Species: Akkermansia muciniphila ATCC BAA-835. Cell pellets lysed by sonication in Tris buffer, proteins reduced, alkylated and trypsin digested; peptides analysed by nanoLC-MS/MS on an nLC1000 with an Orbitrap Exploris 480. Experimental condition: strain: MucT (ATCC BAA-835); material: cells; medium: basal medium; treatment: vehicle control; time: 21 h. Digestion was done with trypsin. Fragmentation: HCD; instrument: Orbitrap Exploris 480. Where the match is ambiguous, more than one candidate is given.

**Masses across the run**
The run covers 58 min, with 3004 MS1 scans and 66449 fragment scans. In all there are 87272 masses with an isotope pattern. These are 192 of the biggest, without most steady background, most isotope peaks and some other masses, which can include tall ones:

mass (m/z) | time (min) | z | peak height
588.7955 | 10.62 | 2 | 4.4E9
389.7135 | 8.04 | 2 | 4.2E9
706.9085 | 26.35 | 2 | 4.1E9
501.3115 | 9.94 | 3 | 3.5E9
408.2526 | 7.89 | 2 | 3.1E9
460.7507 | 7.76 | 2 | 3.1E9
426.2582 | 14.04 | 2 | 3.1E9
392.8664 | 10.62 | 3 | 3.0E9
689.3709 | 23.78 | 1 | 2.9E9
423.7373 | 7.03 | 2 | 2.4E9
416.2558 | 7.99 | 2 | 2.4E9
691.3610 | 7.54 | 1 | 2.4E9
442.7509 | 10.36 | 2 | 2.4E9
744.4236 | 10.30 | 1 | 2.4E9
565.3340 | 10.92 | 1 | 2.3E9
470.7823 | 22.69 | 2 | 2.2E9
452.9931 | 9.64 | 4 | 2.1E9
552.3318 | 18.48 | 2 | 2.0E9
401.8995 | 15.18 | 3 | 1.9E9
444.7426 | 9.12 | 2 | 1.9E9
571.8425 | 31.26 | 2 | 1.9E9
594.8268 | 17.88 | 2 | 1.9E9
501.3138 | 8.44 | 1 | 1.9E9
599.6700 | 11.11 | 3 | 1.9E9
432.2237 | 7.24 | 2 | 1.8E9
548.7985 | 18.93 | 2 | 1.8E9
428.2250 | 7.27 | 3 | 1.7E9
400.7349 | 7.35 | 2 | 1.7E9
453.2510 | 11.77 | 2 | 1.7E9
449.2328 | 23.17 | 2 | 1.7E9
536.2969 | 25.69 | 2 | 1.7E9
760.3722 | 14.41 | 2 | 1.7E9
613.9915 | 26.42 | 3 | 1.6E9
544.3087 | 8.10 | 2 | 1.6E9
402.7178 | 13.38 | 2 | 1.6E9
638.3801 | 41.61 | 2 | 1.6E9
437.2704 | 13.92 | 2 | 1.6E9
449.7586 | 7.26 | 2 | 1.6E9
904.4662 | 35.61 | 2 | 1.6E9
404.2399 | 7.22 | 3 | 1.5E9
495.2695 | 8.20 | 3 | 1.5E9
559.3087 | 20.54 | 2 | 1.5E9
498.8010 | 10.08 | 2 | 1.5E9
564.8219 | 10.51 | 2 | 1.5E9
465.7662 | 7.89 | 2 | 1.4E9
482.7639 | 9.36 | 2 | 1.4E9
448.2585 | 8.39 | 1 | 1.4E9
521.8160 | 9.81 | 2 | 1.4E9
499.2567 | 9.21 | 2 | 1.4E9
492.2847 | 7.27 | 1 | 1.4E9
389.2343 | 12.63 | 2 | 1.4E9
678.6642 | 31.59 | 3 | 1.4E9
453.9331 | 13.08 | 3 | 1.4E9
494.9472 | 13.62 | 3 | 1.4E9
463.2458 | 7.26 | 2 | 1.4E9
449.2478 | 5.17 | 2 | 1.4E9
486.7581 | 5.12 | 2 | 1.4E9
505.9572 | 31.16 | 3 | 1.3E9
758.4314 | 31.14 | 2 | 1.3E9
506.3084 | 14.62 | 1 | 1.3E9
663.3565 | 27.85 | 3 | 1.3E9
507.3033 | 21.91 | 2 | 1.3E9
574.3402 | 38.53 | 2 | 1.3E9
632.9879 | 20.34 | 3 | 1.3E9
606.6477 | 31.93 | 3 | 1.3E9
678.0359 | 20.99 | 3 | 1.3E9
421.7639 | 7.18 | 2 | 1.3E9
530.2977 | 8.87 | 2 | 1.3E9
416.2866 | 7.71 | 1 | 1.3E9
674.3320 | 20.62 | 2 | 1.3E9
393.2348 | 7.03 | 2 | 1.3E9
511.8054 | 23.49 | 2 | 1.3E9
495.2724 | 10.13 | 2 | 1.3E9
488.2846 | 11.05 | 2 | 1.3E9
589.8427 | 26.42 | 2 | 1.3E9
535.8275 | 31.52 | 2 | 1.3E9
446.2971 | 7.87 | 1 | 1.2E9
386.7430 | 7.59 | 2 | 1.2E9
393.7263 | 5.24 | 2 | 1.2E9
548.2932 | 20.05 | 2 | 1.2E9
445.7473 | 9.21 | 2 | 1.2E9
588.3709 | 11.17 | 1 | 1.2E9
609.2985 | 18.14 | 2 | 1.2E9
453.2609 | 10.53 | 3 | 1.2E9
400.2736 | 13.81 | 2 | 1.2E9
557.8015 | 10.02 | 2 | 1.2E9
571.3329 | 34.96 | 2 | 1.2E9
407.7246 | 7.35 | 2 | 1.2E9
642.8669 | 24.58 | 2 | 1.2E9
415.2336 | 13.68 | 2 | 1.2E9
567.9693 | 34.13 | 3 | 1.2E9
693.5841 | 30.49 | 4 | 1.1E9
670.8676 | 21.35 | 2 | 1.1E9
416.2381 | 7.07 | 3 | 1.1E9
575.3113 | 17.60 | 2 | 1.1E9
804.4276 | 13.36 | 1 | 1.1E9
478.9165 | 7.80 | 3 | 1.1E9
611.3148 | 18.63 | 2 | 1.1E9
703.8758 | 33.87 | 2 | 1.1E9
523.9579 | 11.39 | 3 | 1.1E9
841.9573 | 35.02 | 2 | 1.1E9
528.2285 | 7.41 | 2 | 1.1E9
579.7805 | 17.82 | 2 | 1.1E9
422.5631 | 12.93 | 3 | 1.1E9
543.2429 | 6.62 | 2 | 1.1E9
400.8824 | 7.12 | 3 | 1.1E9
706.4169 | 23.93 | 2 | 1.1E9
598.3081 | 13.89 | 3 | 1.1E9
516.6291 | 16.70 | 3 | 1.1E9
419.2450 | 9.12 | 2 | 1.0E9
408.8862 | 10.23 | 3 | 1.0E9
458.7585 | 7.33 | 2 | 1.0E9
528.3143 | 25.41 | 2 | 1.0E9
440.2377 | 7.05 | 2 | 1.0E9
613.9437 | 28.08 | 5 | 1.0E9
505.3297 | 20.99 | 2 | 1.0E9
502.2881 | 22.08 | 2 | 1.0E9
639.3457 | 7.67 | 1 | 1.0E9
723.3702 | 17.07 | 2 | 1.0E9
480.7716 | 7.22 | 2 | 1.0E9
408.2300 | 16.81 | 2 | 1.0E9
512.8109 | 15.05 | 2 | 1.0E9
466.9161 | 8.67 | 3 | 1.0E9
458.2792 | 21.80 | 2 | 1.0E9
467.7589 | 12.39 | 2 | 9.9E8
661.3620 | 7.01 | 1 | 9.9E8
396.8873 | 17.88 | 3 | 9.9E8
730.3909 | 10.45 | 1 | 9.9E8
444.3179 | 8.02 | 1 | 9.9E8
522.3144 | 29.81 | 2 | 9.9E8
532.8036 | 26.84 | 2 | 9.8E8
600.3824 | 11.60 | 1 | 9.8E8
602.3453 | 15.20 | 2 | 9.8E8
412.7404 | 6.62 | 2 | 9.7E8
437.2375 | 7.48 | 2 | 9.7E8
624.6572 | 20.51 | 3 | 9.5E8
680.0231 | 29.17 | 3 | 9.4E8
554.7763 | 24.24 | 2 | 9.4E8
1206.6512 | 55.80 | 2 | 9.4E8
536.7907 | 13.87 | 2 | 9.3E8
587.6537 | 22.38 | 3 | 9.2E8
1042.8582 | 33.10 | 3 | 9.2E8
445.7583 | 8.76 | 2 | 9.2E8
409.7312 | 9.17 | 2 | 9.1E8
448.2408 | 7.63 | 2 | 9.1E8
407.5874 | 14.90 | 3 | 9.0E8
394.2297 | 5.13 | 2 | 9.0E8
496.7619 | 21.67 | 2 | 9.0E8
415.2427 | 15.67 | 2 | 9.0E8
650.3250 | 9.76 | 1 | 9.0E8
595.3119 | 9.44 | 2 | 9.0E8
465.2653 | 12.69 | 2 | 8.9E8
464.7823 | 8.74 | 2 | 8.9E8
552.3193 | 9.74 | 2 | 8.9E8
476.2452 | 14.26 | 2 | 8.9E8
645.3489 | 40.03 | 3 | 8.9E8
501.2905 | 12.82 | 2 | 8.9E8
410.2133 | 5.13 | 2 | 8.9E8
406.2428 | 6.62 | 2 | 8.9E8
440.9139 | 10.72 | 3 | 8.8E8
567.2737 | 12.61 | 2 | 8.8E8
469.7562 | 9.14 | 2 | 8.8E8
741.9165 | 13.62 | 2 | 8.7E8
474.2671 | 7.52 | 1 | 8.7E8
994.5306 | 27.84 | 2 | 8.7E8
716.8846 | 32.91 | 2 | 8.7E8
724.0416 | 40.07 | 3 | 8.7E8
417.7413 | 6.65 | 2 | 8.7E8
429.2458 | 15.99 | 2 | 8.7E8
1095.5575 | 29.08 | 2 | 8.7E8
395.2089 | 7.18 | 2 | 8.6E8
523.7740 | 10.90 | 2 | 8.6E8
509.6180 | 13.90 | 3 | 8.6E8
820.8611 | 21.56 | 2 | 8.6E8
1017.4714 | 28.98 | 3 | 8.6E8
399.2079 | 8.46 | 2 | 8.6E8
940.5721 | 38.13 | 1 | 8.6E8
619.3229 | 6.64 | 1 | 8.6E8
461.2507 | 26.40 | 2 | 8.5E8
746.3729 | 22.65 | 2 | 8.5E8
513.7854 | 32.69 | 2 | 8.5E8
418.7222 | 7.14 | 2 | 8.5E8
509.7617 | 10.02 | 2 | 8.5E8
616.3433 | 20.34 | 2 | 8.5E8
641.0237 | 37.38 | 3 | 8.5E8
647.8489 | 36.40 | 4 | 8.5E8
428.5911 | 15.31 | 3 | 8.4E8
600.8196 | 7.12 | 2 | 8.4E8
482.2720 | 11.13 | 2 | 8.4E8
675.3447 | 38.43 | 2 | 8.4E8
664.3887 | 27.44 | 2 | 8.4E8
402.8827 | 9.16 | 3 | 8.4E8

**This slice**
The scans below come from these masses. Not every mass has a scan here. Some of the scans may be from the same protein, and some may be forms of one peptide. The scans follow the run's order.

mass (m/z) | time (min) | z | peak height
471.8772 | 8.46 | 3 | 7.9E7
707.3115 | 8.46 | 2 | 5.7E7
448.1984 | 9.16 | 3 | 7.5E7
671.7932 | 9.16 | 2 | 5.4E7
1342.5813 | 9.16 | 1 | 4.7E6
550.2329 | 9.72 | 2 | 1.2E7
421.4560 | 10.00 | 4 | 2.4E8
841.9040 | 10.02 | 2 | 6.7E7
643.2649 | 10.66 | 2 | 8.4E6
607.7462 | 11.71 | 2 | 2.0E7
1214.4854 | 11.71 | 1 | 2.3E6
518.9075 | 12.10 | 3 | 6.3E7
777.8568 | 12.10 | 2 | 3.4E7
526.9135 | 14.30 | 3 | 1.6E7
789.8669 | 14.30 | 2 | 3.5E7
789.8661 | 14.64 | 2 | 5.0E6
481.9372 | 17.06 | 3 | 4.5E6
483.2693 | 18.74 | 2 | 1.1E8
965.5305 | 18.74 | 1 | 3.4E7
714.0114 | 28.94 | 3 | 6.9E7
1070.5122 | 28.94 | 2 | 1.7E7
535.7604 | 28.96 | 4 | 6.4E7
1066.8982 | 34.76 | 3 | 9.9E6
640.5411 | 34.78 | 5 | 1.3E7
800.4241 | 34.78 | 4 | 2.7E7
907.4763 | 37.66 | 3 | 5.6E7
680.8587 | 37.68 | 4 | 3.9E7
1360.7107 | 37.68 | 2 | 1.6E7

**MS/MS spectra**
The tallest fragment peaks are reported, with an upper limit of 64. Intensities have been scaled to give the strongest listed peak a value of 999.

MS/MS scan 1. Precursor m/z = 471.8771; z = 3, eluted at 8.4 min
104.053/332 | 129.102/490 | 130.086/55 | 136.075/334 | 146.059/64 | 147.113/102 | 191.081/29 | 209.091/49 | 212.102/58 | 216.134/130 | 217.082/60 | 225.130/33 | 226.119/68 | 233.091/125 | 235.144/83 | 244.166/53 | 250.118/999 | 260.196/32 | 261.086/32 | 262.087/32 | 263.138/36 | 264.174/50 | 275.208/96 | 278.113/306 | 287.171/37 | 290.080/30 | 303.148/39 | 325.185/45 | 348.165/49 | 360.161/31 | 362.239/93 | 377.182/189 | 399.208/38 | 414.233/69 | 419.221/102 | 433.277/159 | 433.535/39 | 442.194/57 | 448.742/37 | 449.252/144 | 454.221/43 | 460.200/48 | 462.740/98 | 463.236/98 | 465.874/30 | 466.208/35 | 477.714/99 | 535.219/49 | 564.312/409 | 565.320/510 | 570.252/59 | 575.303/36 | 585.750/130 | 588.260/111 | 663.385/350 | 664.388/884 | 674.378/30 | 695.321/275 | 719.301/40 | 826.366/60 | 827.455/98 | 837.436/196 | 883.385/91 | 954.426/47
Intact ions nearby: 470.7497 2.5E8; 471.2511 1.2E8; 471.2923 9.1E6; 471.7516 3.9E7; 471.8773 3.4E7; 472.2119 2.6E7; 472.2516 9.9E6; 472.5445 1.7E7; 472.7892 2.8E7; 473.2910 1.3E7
Hits: {"DKTDAGMMDC(+71.04)KK": "fairly confident"}
Protein: Elongation factor Ts (tsf, B2UPX5)
Ions assigned:
* 147.11 = y1
* 275.21 = y2
* 449.25 = y3
* 225.13 = y3^2+
* 695.32 = y5
* 348.17 = y5^2+
* 826.37 = y6
* 883.39 = y7
* 442.19 = y7^2+
* 954.43 = y8
* 477.71 = y8^2+
* 535.22 = y9^2+
* 585.75 = y10^2+
* 433.54 = y11^3+
* 460.20 = b4
* 588.26 = b6
* 719.30 = b7
* 129.10 = y1-18
* 130.09 = y1-17
* 226.12 = b2-18
* 570.25 = b6-18
* 216.13 = a2
* 465.87 = prec-18^3+
* 466.21 = prec-17^3+
* 104.05 = immonium M

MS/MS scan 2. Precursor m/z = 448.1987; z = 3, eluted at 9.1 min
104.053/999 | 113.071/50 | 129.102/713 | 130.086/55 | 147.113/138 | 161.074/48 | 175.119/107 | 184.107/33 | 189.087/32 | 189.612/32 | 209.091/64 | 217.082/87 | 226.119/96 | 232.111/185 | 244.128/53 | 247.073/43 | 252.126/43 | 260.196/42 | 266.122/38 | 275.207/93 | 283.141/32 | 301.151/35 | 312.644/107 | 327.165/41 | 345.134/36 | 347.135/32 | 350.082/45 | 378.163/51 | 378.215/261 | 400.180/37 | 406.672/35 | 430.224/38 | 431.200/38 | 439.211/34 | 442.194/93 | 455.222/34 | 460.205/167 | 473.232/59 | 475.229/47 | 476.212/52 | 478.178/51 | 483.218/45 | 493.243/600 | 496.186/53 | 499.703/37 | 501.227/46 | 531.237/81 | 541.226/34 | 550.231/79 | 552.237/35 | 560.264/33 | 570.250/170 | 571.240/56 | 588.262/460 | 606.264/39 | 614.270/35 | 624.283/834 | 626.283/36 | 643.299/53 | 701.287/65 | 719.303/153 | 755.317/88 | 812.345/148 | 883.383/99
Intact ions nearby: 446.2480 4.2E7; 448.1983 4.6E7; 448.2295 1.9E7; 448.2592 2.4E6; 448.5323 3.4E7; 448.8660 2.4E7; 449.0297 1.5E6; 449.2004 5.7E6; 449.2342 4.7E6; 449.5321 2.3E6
Against scan 1, the neutral mass is about 71.04 Da lighter. Recurring here: scan 1's b4, b6, b7, y1 and y2. Shifted by that mass, divided by the ion's charge: that scan's y3 to 378.22, y3^2+ to 189.61, y5 to 624.28, y5^2+ to 312.64, y6 to 755.32.
Hits: {"DKTDAGMMDCKK": "confident"}
Protein: Elongation factor Ts (tsf, B2UPX5)
Ions assigned:
* 147.11 = y1
* 275.21 = y2
* 378.22 = y3
* 189.61 = y3^2+
* 493.24 = y4
* 624.28 = y5
* 312.64 = y5^2+
* 755.32 = y6
* 378.16 = y6^2+
* 812.35 = y7
* 406.67 = y7^2+
* 883.38 = y8
* 442.19 = y8^2+
* 499.70 = y9^2+
* 550.23 = y10^2+
* 614.27 = y11^2+
* 244.13 = b2
* 460.21 = b4
* 531.24 = b5
* 266.12 = b5^2+
* 588.26 = b6
* 719.30 = b7
* 129.10 = y1-18
* 130.09 = y1-17
* 475.23 = y4-18
* 476.21 = y4-17
* 606.26 = y5-18
* 541.23 = y10-18^2+
* 226.12 = b2-18
* 327.17 = b3-18
* 570.25 = b6-18
* 571.24 = b6-17
* 701.29 = b7-18
* 560.26 = a6
* 189.09 = int TD-28
* 217.08 = int TD
* 232.11 = int CK
* 247.07 = int MD
* 347.14 = int DCK
* 350.08 = int MDC
* 478.18 = int MDCK
* 104.05 = immonium M

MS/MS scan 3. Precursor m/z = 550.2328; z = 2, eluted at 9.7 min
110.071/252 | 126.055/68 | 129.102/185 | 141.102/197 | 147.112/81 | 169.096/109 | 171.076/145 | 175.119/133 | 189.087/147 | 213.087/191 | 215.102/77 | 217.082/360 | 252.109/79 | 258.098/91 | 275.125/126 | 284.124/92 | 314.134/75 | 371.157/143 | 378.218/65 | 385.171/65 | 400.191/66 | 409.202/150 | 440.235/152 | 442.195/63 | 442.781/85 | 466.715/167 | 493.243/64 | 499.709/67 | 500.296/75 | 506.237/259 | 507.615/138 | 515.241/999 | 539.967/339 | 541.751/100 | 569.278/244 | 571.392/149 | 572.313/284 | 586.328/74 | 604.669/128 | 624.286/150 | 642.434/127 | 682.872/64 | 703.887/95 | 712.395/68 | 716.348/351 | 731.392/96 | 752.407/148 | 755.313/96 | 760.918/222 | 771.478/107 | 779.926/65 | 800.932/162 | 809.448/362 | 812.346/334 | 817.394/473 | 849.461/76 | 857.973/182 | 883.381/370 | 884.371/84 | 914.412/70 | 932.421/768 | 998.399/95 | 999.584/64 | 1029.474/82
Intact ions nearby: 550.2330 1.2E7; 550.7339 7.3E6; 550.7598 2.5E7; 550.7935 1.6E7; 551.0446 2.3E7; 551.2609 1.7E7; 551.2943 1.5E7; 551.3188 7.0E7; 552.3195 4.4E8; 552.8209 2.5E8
Against scan 2, the neutral mass is about 243.12 Da lighter. The peaks in common include scan 2's y1, y3, y4, y5, y7, y8, y8^2+ and y9^2+. Moved by the same mass: that scan's b4 to 217.08 (b2 here).
Hits: {"TDAGMMDCKK": "confident"}
Protein: Elongation factor Ts (tsf, B2UPX5)
Ions assigned:
* 147.11 = y1
* 378.22 = y3
* 493.24 = y4
* 624.29 = y5
* 812.35 = y7
* 883.38 = y8
* 442.20 = y8^2+
* 998.40 = y9
* 499.71 = y9^2+
* 217.08 = b2
* 129.10 = y1-18
* 189.09 = a2
Further peaks fit a co-eluting peptide: APDTFEQHR, 2+, precursor 550.76. Ions: b2 169.10, y1 175.12, b3 284.12, b4 385.17, y3 440.24, y4 569.28, y5 716.35, y6 817.39, y7 932.42, y8 1029.47

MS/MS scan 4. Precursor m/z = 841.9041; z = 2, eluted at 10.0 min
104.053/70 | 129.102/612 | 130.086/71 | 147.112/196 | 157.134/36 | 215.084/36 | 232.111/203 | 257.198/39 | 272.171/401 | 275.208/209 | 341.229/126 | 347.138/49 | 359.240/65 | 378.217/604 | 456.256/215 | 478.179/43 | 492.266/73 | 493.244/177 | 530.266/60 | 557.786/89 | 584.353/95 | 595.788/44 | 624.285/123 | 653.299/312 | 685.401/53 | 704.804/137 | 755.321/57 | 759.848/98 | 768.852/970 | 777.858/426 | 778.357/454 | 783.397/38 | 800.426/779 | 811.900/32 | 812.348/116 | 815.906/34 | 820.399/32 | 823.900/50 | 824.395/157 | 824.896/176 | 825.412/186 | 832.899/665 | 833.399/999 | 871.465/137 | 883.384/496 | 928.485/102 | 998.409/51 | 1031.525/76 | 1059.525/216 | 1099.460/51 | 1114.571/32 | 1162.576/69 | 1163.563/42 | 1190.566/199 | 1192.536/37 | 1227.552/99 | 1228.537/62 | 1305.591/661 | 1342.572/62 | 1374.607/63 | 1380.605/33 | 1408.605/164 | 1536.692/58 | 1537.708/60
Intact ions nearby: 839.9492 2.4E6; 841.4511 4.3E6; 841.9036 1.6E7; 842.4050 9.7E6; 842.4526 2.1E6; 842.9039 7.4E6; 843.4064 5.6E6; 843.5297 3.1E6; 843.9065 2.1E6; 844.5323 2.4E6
Compared with scan 2, the neutral mass is about 340.22 Da heavier. Shared peaks include scan 2's y1, y2, y3, y4, y5, y6, y7 and y8. Shifted by that mass: scan 2's b2 to 584.35 (b5 here), b4 to 800.43 (b7 here), b5 to 871.47 (b8 here), b6 to 928.49 (b9 here), b7 to 1059.53 (b10 here).
Hits: {"ALRDKTDAGMMDCKK": "confident"}
Protein: Elongation factor Ts (tsf, B2UPX5)
Ions assigned:
* 147.11 = y1
* 275.21 = y2
* 378.22 = y3
* 493.24 = y4
* 624.29 = y5
* 755.32 = y6
* 812.35 = y7
* 883.38 = y8
* 998.41 = y9
* 1099.46 = y10
* 1227.55 = y11
* 1342.57 = y12
* 341.23 = b3
* 456.26 = b4
* 584.35 = b5
* 685.40 = b6
* 800.43 = b7
* 871.47 = b8
* 928.49 = b9
* 1059.53 = b10
* 530.27 = b10^2+
* 1190.57 = b11
* 595.79 = b11^2+
* 1305.59 = b12
* 653.30 = b12^2+
* 1408.61 = b13
* 704.80 = b13^2+
* 1536.69 = b14
* 768.85 = b14^2+
* 129.10 = y1-18
* 130.09 = y1-17
* 257.20 = y2-18
* 783.40 = b7-17
* 759.85 = b14-18^2+
* 157.13 = a2
* 1031.53 = a10
* 1162.58 = a11
* 1380.61 = a13
* 832.90 = prec-18^2+
* 833.40 = prec-17^2+
* 232.11 = int CK
* 347.14 = int DCK
* 478.18 = int MDCK
* 104.05 = immonium M
* 1537.71 = b14 M+1

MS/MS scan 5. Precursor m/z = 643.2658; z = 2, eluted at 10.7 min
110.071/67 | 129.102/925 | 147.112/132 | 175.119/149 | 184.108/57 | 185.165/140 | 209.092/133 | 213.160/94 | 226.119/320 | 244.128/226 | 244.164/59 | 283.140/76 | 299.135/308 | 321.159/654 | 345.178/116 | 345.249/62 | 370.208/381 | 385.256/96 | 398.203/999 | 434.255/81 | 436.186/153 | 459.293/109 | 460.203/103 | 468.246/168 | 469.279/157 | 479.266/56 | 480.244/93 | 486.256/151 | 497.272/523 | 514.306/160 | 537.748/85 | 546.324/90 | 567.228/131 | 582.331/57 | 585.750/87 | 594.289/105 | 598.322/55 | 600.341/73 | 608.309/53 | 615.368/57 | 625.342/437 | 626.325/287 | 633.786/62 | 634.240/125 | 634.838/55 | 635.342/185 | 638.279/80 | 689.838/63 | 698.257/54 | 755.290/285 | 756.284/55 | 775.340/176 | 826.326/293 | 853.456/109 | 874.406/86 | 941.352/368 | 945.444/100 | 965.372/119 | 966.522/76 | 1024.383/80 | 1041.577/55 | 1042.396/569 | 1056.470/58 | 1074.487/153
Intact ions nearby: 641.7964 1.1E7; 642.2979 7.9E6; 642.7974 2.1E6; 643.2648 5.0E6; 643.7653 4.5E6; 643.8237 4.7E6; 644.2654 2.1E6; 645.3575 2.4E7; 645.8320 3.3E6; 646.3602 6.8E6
Relative to scan 1, this peptide measures about 128.09 Da lighter. Shared peaks include that scan's b4 and y1. Moved by the same mass: that scan's y3 to 321.16 (y2 here), y5 to 567.23 (y4 here), y6 to 698.26 (y5 here), y7 to 755.29 (y6 here), y8 to 826.33 (y7 here).
Hits: {"DKTDAGMMDC(+71.04)K": "fairly confident"}
Protein: Elongation factor Ts (tsf, B2UPX5)
Ions assigned:
* 147.11 = y1
* 321.16 = y2
* 436.19 = y3
* 567.23 = y4
* 698.26 = y5
* 755.29 = y6
* 826.33 = y7
* 941.35 = y8
* 1042.40 = y9
* 585.75 = y10^2+
* 244.13 = b2
* 345.18 = b3
* 460.20 = b4
* 965.37 = b9
* 129.10 = y1-18
* 1024.38 = y9-18
* 226.12 = b2-18

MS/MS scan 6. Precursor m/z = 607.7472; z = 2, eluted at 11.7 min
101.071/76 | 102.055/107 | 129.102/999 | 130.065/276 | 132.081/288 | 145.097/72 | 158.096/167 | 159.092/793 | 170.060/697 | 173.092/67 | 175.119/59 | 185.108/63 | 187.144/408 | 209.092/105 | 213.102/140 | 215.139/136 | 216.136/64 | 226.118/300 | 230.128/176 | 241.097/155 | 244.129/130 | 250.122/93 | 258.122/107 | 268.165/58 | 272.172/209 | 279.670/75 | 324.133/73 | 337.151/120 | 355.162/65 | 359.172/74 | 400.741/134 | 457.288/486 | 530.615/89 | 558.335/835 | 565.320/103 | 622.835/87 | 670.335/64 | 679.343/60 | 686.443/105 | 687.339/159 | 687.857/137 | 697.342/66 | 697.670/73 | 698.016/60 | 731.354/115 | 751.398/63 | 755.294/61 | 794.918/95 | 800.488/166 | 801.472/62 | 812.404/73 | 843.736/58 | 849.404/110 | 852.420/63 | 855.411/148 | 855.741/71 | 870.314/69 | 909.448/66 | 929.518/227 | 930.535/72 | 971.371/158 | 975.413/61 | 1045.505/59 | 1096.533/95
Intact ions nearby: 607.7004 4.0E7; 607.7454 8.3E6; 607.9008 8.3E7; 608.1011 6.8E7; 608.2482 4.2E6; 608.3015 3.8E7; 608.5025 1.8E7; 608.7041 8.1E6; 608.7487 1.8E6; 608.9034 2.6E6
Compared with scan 5, this peptide measures about 71.04 Da lighter. Shared peaks include scan 5's b2. Moved by the same mass: that scan's y2 to 250.12, y7 to 755.29, y8 to 870.31, y9 to 971.37.
Hits: {"DKTDAGMMDCK": "fairly confident"}
Protein: Elongation factor Ts (tsf, B2UPX5)
Ions assigned:
* 250.12 = y2
* 755.29 = y7
* 870.31 = y8
* 971.37 = y9
* 244.13 = b2
* 129.10 = y1-18
* 226.12 = b2-18
* 216.14 = a2
Further peaks fit a co-eluting peptide: WATIEDKTSGQNDSKEDTVENKTGKPR, 5+, precursor 607.70. Ions: y1 175.12, b2 258.12, y2 272.17, b3 359.17, y4 457.29, y5 558.34, y8 929.52

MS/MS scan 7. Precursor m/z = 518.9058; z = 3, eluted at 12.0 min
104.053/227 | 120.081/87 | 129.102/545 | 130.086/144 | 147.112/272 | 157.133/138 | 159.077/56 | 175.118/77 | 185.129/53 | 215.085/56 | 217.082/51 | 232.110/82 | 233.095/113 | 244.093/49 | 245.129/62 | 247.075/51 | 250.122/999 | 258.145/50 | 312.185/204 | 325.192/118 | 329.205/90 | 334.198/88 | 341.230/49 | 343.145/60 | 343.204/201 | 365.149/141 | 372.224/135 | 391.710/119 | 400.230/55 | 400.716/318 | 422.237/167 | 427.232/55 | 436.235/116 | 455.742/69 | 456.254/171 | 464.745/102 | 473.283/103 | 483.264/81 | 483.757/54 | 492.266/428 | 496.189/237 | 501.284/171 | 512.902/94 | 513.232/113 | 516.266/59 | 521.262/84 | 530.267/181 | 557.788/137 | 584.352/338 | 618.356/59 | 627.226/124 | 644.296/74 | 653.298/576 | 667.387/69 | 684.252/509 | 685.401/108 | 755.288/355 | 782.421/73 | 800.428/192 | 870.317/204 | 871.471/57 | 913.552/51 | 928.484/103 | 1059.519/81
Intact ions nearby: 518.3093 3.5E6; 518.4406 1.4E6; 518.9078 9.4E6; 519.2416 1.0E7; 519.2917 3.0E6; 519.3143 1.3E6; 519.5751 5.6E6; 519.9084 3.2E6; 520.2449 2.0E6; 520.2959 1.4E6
Against scan 4, this peptide measures about 128.10 Da lighter. Shared peaks include scan 4's b6, b7, b8, b9, b10, b10^2+, b12^2+ and y1. Shifted by that mass: scan 4's y3 to 250.12 (y2 here), y4 to 365.15 (y3 here), y5 to 496.19 (y4 here), y6 to 627.23 (y5 here), y7 to 684.25 (y6 here).
Hits: {"ALRDKTDAGMMDCK": "confident"}
Protein: Elongation factor Ts (tsf, B2UPX5)
Ions assigned:
* 147.11 = y1
* 250.12 = y2
* 365.15 = y3
* 496.19 = y4
* 627.23 = y5
* 684.25 = y6
* 755.29 = y7
* 870.32 = y8
* 185.13 = b2
* 341.23 = b3
* 456.25 = b4
* 584.35 = b5
* 685.40 = b6
* 343.20 = b6^2+
* 800.43 = b7
* 400.72 = b7^2+
* 871.47 = b8
* 436.24 = b8^2+
* 928.48 = b9
* 464.75 = b9^2+
* 1059.52 = b10
* 530.27 = b10^2+
* 653.30 = b12^2+
* 129.10 = y1-18
* 130.09 = y1-17
* 232.11 = y2-18
* 233.10 = y2-17
* 667.39 = b6-18
* 334.20 = b6-18^2+
* 782.42 = b7-18
* 391.71 = b7-18^2+
* 427.23 = b8-18^2+
* 455.74 = b9-18^2+
* 521.26 = b10-18^2+
* 644.30 = b12-18^2+
* 157.13 = a2
* 512.90 = prec-18^3+
* 513.23 = prec-17^3+
* 217.08 = int TD
* 244.09 = int DAG
* 247.08 = int MD
* 400.23 = int RDK
* 104.05 = immonium M

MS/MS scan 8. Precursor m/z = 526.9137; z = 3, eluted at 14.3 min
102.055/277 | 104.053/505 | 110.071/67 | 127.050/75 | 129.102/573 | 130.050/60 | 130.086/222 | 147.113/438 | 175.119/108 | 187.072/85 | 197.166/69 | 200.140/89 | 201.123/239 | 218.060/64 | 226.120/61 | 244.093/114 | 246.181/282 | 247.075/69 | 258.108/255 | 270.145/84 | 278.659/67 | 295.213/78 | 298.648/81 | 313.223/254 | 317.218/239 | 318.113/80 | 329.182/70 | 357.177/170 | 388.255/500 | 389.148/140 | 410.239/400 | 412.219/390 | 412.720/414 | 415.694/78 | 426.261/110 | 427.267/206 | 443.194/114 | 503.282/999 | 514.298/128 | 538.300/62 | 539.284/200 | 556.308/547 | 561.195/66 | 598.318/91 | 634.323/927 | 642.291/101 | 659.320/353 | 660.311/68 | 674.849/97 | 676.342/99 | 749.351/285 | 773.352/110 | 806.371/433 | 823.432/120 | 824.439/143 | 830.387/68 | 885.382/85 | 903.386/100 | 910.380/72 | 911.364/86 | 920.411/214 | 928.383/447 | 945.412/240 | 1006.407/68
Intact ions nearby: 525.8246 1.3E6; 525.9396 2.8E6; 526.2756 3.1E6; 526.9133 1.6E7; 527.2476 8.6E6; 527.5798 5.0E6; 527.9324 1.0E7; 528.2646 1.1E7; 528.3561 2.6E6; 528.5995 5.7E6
Hits: {"KALNECNGDMDAAVK": "confident"}
Protein: Elongation factor Ts (tsf, B2UPX5)
Ions assigned:
* 147.11 = y1
* 246.18 = y2
* 317.22 = y3
* 388.26 = y4
* 503.28 = y5
* 634.32 = y6
* 749.35 = y7
* 806.37 = y8
* 920.41 = y9
* 200.14 = b2
* 313.22 = b3
* 427.27 = b4
* 556.31 = b5
* 278.66 = b5^2+
* 659.32 = b6
* 773.35 = b7
* 830.39 = b8
* 415.69 = b8^2+
* 945.41 = b9
* 129.10 = y1-18
* 130.09 = y1-17
* 903.39 = y9-17
* 1006.41 = y10-17
* 295.21 = b3-18
* 410.24 = b4-17
* 538.30 = b5-18
* 539.28 = b5-17
* 270.15 = b5-17^2+
* 642.29 = b6-17
* 928.38 = b9-17
* 187.07 = int DA
* 218.06 = int CN
* 244.09 = int NE
* 247.08 = int DM
* 258.11 = int DAA
* 318.11 = int MDA
* 357.18 = int LNE
* 389.15 = int MDAA
* 102.06 = immonium E
* 104.05 = immonium M

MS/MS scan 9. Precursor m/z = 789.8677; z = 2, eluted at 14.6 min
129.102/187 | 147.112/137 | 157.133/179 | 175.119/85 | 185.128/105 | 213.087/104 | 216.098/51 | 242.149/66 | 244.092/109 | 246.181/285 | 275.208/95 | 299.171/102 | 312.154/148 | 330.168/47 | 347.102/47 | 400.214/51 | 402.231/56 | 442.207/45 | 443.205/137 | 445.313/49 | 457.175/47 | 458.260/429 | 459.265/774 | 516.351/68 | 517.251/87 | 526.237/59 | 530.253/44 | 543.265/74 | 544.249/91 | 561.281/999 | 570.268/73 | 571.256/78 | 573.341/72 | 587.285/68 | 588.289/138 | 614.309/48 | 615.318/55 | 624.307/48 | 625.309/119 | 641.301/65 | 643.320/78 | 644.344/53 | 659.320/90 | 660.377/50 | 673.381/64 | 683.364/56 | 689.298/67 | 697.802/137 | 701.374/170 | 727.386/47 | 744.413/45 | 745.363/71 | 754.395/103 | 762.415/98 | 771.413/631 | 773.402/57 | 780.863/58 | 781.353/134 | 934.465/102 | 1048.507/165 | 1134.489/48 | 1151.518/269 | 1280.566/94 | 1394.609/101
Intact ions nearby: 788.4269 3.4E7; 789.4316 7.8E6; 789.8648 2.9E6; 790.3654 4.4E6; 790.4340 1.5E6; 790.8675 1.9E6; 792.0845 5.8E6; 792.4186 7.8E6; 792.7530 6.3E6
Hits: no reliable match

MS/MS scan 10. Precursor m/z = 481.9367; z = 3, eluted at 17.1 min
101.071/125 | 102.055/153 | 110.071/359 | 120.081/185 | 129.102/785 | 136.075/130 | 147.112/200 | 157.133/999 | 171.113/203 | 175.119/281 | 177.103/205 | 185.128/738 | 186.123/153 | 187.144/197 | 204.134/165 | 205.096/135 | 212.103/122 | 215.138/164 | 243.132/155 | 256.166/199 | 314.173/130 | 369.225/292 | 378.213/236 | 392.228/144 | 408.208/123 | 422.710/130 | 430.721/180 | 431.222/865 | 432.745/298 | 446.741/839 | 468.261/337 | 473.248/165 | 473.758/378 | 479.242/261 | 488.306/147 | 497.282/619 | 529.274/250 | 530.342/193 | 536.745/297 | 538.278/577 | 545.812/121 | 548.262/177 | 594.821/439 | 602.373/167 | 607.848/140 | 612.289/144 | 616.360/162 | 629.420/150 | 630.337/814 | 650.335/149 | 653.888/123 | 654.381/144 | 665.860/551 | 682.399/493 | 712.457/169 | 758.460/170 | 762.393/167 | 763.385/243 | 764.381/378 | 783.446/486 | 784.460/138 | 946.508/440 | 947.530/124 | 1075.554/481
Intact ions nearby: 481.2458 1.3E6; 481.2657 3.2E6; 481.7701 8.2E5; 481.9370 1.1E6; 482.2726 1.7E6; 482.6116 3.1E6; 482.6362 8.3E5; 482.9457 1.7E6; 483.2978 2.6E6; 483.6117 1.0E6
Hits: {"LAAIEYTGKGAPPR": "confident"}
Protein: Aminomethyltransferase (gcvT, B2UNH2)
Ions assigned:
* 175.12 = y1
* 369.23 = y3
* 497.28 = y5
* 682.40 = y7
* 783.45 = y8
* 392.23 = y8^2+
* 946.51 = y9
* 473.76 = y9^2+
* 1075.55 = y10
* 538.28 = y10^2+
* 594.82 = y11^2+
* 630.34 = y12^2+
* 665.86 = y13^2+
* 185.13 = b2
* 256.17 = b3
* 529.27 = y10-18^2+
* 157.13 = a2
* 186.12 = int GK
* 215.14 = int IE-28
* 243.13 = int IE
* 314.17 = int AIE
* 102.06 = immonium E
* 136.08 = immonium Y

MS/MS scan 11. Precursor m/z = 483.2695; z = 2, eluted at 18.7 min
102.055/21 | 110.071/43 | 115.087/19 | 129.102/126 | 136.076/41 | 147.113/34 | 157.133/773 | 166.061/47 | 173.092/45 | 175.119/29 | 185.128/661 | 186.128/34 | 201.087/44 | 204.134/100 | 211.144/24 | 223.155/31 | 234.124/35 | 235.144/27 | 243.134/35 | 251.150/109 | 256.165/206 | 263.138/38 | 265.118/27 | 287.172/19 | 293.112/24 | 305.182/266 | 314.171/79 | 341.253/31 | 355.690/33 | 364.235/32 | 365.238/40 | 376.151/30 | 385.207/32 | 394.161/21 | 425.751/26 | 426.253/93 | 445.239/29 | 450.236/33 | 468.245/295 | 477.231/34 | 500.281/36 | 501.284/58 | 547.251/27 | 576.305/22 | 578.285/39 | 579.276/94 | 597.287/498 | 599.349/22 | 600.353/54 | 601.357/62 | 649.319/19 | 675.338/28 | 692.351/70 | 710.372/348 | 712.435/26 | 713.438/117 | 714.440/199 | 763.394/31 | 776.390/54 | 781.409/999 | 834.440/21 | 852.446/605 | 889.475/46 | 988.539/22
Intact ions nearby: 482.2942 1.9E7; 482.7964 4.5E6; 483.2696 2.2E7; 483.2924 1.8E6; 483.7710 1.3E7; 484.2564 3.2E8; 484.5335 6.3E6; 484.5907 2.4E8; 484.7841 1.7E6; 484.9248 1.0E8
Relative to scan 10, this peptide measures about 478.26 Da lighter. Shared peaks include that scan's b2 and b3. Moved by the same mass, divided by the ion's charge: that scan's y7 to 204.13 (y2 here), y8 to 305.18 (y3 here), y9 to 468.25 (y4 here), y10 to 597.29 (y5 here), y11^2+ to 355.69 (y6^2+ here).
Hits: {"LAAIEYTGK": "confident"}
Protein: Aminomethyltransferase (gcvT, B2UNH2)
Ions assigned:
* 147.11 = y1
* 204.13 = y2
* 305.18 = y3
* 468.25 = y4
* 597.29 = y5
* 710.37 = y6
* 355.69 = y6^2+
* 781.41 = y7
* 852.45 = y8
* 185.13 = b2
* 256.17 = b3
* 129.10 = y1-18
* 287.17 = y3-18
* 450.24 = y4-18
* 579.28 = y5-18
* 763.39 = y7-18
* 834.44 = y8-18
* 157.13 = a2
* 243.13 = int IE
* 265.12 = int YT
* 293.11 = int EY
* 314.17 = int AIE
* 376.15 = int EYT-18
* 385.21 = int AAIE
* 394.16 = int EYT
* 477.23 = int AIEY
* 102.06 = immonium E
* 136.08 = immonium Y
Further peaks fit a co-eluting peptide: LHLVPVER, 2+, precursor 481.79. Ions: y1 175.12, b2 251.15, b3 364.24, y4 500.28, y5 599.35, y6 712.44

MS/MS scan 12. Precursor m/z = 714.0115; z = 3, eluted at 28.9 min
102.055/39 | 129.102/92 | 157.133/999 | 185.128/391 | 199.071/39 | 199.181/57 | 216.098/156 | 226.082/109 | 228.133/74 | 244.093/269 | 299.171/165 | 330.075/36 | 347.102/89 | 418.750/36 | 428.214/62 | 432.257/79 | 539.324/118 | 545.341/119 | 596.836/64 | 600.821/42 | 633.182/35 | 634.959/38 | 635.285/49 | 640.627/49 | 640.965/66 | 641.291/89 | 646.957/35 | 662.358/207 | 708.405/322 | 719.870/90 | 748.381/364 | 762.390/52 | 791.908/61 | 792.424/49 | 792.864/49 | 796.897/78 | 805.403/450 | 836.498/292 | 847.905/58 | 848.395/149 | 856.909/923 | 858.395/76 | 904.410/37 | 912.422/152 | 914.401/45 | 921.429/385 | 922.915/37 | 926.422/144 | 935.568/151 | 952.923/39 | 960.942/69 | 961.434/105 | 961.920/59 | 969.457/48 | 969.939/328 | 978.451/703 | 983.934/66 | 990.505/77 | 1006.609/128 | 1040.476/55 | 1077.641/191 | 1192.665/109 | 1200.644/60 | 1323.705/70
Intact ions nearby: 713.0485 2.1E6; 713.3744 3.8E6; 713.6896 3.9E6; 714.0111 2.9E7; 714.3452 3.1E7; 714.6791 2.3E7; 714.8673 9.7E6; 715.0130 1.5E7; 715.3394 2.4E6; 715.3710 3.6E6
Hits: {"ALNECNGDMDAAVKYLREK": "confident"}
Protein: Elongation factor Ts (tsf, B2UPX5)
Ions assigned:
* 432.26 = y3
* 545.34 = y4
* 708.41 = y5
* 836.50 = y6
* 418.75 = y6^2+
* 935.57 = y7
* 1006.61 = y8
* 1077.64 = y9
* 539.32 = y9^2+
* 1192.67 = y10
* 596.84 = y10^2+
* 1323.71 = y11
* 662.36 = y11^2+
* 719.87 = y12^2+
* 748.38 = y13^2+
* 805.40 = y14^2+
* 856.91 = y15^2+
* 921.43 = y16^2+
* 978.45 = y17^2+
* 185.13 = b2
* 299.17 = b3
* 428.21 = b4
* 129.10 = y1-18
* 796.90 = y14-17^2+
* 847.91 = y15-18^2+
* 848.40 = y15-17^2+
* 912.42 = y16-18^2+
* 969.94 = y17-17^2+
* 157.13 = a2
* 216.10 = int NE-28
* 226.08 = int NE-18
* 228.13 = int LN
* 244.09 = int NE
* 347.10 = int NEC
* 102.06 = immonium E

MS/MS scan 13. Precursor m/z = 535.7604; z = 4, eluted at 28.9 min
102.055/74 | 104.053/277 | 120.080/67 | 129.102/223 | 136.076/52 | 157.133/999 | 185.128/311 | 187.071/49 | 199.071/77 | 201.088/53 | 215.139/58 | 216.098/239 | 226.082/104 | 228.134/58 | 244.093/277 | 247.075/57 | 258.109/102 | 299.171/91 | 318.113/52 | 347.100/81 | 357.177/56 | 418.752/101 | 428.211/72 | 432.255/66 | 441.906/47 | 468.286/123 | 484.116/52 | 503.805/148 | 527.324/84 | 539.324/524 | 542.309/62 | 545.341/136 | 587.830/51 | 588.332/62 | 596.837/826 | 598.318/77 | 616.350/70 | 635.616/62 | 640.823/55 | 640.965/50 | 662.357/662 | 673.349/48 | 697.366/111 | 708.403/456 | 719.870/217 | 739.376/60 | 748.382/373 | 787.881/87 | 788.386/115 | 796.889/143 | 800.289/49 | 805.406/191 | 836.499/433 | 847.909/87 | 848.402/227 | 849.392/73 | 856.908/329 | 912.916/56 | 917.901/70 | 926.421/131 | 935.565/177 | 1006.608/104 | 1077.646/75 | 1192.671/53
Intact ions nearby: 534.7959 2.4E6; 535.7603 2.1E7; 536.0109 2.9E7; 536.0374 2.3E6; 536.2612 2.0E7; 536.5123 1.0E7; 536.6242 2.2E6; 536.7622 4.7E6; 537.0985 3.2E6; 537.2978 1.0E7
Same neutral mass as scan 12, in a different charge state and at about the same time. The peaks in common include scan 12's y9^2+, y10, y10^2+, y11^2+, y12^2+, y13^2+, y14^2+ and y15^2+.
Hits: {"ALNECNGDMDAAVKYLREK": "confident"}
Protein: Elongation factor Ts (tsf, B2UPX5)
Ions assigned:
* 432.26 = y3
* 545.34 = y4
* 708.40 = y5
* 836.50 = y6
* 418.75 = y6^2+
* 935.57 = y7
* 468.29 = y7^2+
* 1006.61 = y8
* 503.81 = y8^2+
* 1077.65 = y9
* 539.32 = y9^2+
* 1192.67 = y10
* 596.84 = y10^2+
* 662.36 = y11^2+
* 441.91 = y11^3+
* 719.87 = y12^2+
* 748.38 = y13^2+
* 805.41 = y14^2+
* 856.91 = y15^2+
* 185.13 = b2
* 299.17 = b3
* 428.21 = b4
* 129.10 = y1-18
* 527.32 = y4-18
* 587.83 = y10-18^2+
* 739.38 = y13-18^2+
* 796.89 = y14-17^2+
* 847.91 = y15-18^2+
* 848.40 = y15-17^2+
* 912.92 = y16-17^2+
* 800.29 = b8-17
* 157.13 = a2
* 187.07 = int DA
* 216.10 = int NE-28
* 226.08 = int NE-18
* 228.13 = int LN
* 244.09 = int NE
* 247.08 = int DM
* 258.11 = int DAA
* 318.11 = int MDA
* 347.10 = int NEC
* 357.18 = int LNE
* 102.06 = immonium E
* 104.05 = immonium M
* 136.08 = immonium Y
* 588.33 = y10-18^2+ M+1

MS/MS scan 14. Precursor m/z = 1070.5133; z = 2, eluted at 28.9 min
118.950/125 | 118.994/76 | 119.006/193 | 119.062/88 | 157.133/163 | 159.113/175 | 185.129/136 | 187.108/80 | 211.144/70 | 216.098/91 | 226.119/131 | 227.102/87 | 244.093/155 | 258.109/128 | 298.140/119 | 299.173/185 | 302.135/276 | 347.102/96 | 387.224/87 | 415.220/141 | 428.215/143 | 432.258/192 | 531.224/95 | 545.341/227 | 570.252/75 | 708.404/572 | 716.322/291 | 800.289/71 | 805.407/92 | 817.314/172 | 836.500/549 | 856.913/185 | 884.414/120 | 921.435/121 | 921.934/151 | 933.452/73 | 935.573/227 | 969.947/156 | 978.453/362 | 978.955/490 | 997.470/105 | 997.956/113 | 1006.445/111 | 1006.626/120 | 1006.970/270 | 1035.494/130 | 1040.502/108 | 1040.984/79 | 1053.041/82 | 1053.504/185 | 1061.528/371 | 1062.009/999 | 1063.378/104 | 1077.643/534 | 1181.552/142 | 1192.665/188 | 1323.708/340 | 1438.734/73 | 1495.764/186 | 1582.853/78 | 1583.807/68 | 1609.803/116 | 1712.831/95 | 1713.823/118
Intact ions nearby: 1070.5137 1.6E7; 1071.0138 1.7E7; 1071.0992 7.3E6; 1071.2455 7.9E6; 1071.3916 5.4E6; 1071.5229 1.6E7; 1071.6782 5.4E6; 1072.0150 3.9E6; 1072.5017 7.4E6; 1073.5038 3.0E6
The same neutral mass as scan 13, at another charge and at about the same time. The peaks in common include that scan's y4, y5, y6, y7, y9, y10, y14^2+ and y15^2+.
Hits: {"ALNECNGDMDAAVKYLREK": "confident"}
Protein: Elongation factor Ts (tsf, B2UPX5)
Ions assigned:
* 432.26 = y3
* 545.34 = y4
* 708.40 = y5
* 836.50 = y6
* 935.57 = y7
* 1077.64 = y9
* 1192.67 = y10
* 1323.71 = y11
* 1438.73 = y12
* 1495.76 = y13
* 1609.80 = y14
* 805.41 = y14^2+
* 1712.83 = y15
* 856.91 = y15^2+
* 921.44 = y16^2+
* 978.45 = y17^2+
* 185.13 = b2
* 299.17 = b3
* 428.22 = b4
* 531.22 = b5
* 817.31 = b8
* 1063.38 = b10
* 997.47 = b18^2+
* 969.95 = y17-17^2+
* 800.29 = b8-17
* 157.13 = a2
* 1062.01 = prec-17^2+
* 216.10 = int NE-28
* 244.09 = int NE
* 258.11 = int DAA
* 347.10 = int NEC
* 921.93 = y16^2+ M+1
* 978.96 = y17^2+ M+1
* 1713.82 = y15 M+1

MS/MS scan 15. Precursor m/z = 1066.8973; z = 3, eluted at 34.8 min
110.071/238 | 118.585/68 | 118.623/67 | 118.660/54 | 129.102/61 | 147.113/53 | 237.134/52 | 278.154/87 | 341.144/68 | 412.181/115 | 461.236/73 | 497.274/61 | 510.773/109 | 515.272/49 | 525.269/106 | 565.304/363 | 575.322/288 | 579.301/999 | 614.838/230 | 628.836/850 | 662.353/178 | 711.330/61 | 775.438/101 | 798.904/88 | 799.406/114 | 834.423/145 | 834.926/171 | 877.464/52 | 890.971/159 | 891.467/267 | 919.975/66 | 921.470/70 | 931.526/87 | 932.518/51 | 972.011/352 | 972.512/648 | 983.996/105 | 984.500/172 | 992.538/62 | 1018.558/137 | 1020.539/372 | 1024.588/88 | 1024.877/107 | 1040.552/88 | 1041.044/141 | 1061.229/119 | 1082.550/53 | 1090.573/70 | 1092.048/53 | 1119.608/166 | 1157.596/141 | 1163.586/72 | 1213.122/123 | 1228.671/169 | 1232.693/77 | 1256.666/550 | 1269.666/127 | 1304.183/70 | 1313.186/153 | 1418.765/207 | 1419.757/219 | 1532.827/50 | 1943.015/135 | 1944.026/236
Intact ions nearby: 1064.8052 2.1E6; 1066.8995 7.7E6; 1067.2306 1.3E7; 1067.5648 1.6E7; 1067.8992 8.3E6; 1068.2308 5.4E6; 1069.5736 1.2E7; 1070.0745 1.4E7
Hits: {"GAPPRAHYAVHVPGGEAIGELTSGVLSPSLMK": "confident"}
Protein: Aminomethyltransferase (gcvT, B2UNH2)
Ions assigned:
* 147.11 = y1
* 278.15 = y2
* 575.32 = y5
* 662.35 = y6
* 775.44 = y7
* 931.53 = y9
* 1018.56 = y10
* 1119.61 = y11
* 1232.69 = y12
* 1418.77 = y14
* 1943.02 = y20
* 972.01 = y20^2+
* 921.47 = b9
* 461.24 = b9^2+
* 1020.54 = b10
* 510.77 = b10^2+
* 1157.60 = b11
* 579.30 = b11^2+
* 1256.67 = b12
* 628.84 = b12^2+
* 798.90 = b16^2+
* 834.42 = b17^2+
* 890.97 = b18^2+
* 984.00 = b20^2+
* 129.10 = y1-18
* 1082.55 = b22-17^2+
* 992.54 = a10
* 1228.67 = a12
* 1061.23 = prec-17^3+
* 237.13 = int VH
* 341.14 = int PGGE
* 412.18 = int PGGEA
* 525.27 = int PGGEAI
* 110.07 = immonium H
* 799.41 = b16^2+ M+1
* 834.93 = b17^2+ M+1
* 891.47 = b18^2+ M+1
* 972.51 = y20^2+ M+1
* 984.50 = b20^2+ M+1
* 1419.76 = y14 M+1
* 1944.03 = y20 M+1

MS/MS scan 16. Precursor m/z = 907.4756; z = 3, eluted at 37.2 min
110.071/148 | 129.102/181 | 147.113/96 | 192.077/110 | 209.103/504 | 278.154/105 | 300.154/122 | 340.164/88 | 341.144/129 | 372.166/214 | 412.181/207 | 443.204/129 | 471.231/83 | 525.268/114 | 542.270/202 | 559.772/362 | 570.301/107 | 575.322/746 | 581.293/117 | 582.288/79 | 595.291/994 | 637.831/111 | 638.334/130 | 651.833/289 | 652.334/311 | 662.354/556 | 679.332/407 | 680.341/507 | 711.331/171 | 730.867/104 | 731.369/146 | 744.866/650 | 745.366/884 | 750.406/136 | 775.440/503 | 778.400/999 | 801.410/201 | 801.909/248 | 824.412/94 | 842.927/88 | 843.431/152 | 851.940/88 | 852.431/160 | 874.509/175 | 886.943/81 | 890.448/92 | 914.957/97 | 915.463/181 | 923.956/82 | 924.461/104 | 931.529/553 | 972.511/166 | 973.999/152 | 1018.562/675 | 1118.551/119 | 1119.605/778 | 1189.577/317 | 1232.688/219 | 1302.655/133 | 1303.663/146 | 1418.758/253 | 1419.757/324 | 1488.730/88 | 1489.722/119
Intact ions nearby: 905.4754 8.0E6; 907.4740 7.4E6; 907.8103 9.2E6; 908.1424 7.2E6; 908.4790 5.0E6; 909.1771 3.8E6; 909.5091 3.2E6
Compared with scan 15, the neutral mass is about 478.27 Da lighter. Shared peaks include scan 15's y5, y6, y7, y9, y10, y11, y12 and y14. Shifted by that mass, divided by the ion's charge: scan 15's b9 to 443.20 (b4 here), b10 to 542.27 (b5 here), b11 to 679.33 (b6 here), b12 to 778.40 (b7 here), b16^2+ to 559.77 (b11^2+ here).
Hits: {"AHYAVHVPGGEAIGELTSGVLSPSLMK": "confident"}
Protein: Aminomethyltransferase (gcvT, B2UNH2)
Ions assigned:
* 147.11 = y1
* 278.15 = y2
* 575.32 = y5
* 662.35 = y6
* 775.44 = y7
* 874.51 = y8
* 931.53 = y9
* 1018.56 = y10
* 1119.61 = y11
* 1232.69 = y12
* 1418.76 = y14
* 209.10 = b2
* 372.17 = b3
* 443.20 = b4
* 542.27 = b5
* 679.33 = b6
* 778.40 = b7
* 559.77 = b11^2+
* 1189.58 = b12
* 595.29 = b12^2+
* 1302.66 = b13
* 651.83 = b13^2+
* 680.34 = b14^2+
* 1488.73 = b15
* 744.87 = b15^2+
* 801.41 = b16^2+
* 851.94 = b17^2+
* 923.96 = b19^2+
* 129.10 = y1-18
* 842.93 = b17-18^2+
* 914.96 = b19-18^2+
* 750.41 = a7
* 300.15 = int IGE
* 341.14 = int PGGE
* 412.18 = int PGGEA
* 525.27 = int PGGEAI
* 110.07 = immonium H
* 652.33 = b13^2+ M+1
* 745.37 = b15^2+ M+1
* 801.91 = b16^2+ M+1
* 843.43 = b17-18^2+ M+1
* 915.46 = b19-18^2+ M+1
* 924.46 = b19^2+ M+1
* 1303.66 = b13 M+1
* 1419.76 = y14 M+1
* 1489.72 = b15 M+1

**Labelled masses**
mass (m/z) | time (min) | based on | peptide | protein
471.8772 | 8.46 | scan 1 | DKTDAGMMDC(+71.04)KK | tsf
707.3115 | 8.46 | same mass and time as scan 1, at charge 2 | DKTDAGMMDC(+71.04)KK | tsf
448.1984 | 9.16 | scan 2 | DKTDAGMMDCKK | tsf
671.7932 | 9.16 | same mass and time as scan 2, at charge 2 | DKTDAGMMDCKK | tsf
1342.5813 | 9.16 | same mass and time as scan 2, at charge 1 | DKTDAGMMDCKK | tsf
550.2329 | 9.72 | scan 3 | TDAGMMDCKK | tsf
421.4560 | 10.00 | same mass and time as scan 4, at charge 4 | ALRDKTDAGMMDCKK | tsf
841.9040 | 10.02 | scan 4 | ALRDKTDAGMMDCKK | tsf
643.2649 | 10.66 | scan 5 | DKTDAGMMDC(+71.04)K | tsf
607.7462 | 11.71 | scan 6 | DKTDAGMMDCK | tsf
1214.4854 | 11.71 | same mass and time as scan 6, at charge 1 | DKTDAGMMDCK | tsf
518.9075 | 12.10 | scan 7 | ALRDKTDAGMMDCK | tsf
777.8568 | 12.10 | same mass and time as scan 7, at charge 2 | ALRDKTDAGMMDCK | tsf
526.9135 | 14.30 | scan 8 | KALNECNGDMDAAVK | tsf
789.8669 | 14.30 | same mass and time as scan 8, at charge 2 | KALNECNGDMDAAVK | tsf
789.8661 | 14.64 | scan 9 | unlabelled | -
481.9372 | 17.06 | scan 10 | LAAIEYTGKGAPPR | gcvT
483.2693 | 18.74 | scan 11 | LAAIEYTGK | gcvT
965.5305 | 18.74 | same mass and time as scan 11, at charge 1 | LAAIEYTGK | gcvT
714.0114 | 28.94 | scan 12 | ALNECNGDMDAAVKYLREK | tsf
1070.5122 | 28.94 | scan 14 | ALNECNGDMDAAVKYLREK | tsf
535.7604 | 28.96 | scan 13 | ALNECNGDMDAAVKYLREK | tsf
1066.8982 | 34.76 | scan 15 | GAPPRAHYAVHVPGGEAIGELTSGVLSPSLMK | gcvT
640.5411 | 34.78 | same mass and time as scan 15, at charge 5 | GAPPRAHYAVHVPGGEAIGELTSGVLSPSLMK | gcvT
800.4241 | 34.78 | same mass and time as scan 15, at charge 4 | GAPPRAHYAVHVPGGEAIGELTSGVLSPSLMK | gcvT
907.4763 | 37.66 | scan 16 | AHYAVHVPGGEAIGELTSGVLSPSLMK | gcvT
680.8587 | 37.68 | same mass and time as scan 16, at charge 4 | AHYAVHVPGGEAIGELTSGVLSPSLMK | gcvT
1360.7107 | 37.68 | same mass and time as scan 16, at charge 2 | AHYAVHVPGGEAIGELTSGVLSPSLMK | gcvT

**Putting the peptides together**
- Scans 1, 2, 3, 4, 5, 6, 7, 8, 12, 13 and 14: 7 peptides of Elongation factor Ts (tsf, B2UPX5). These scans cover residues 11-44 of its 292 residues.
- Scans 10, 11, 15 and 16: 4 peptides of Aminomethyltransferase (gcvT, B2UNH2). These scans cover residues 281-321 of its 361 residues.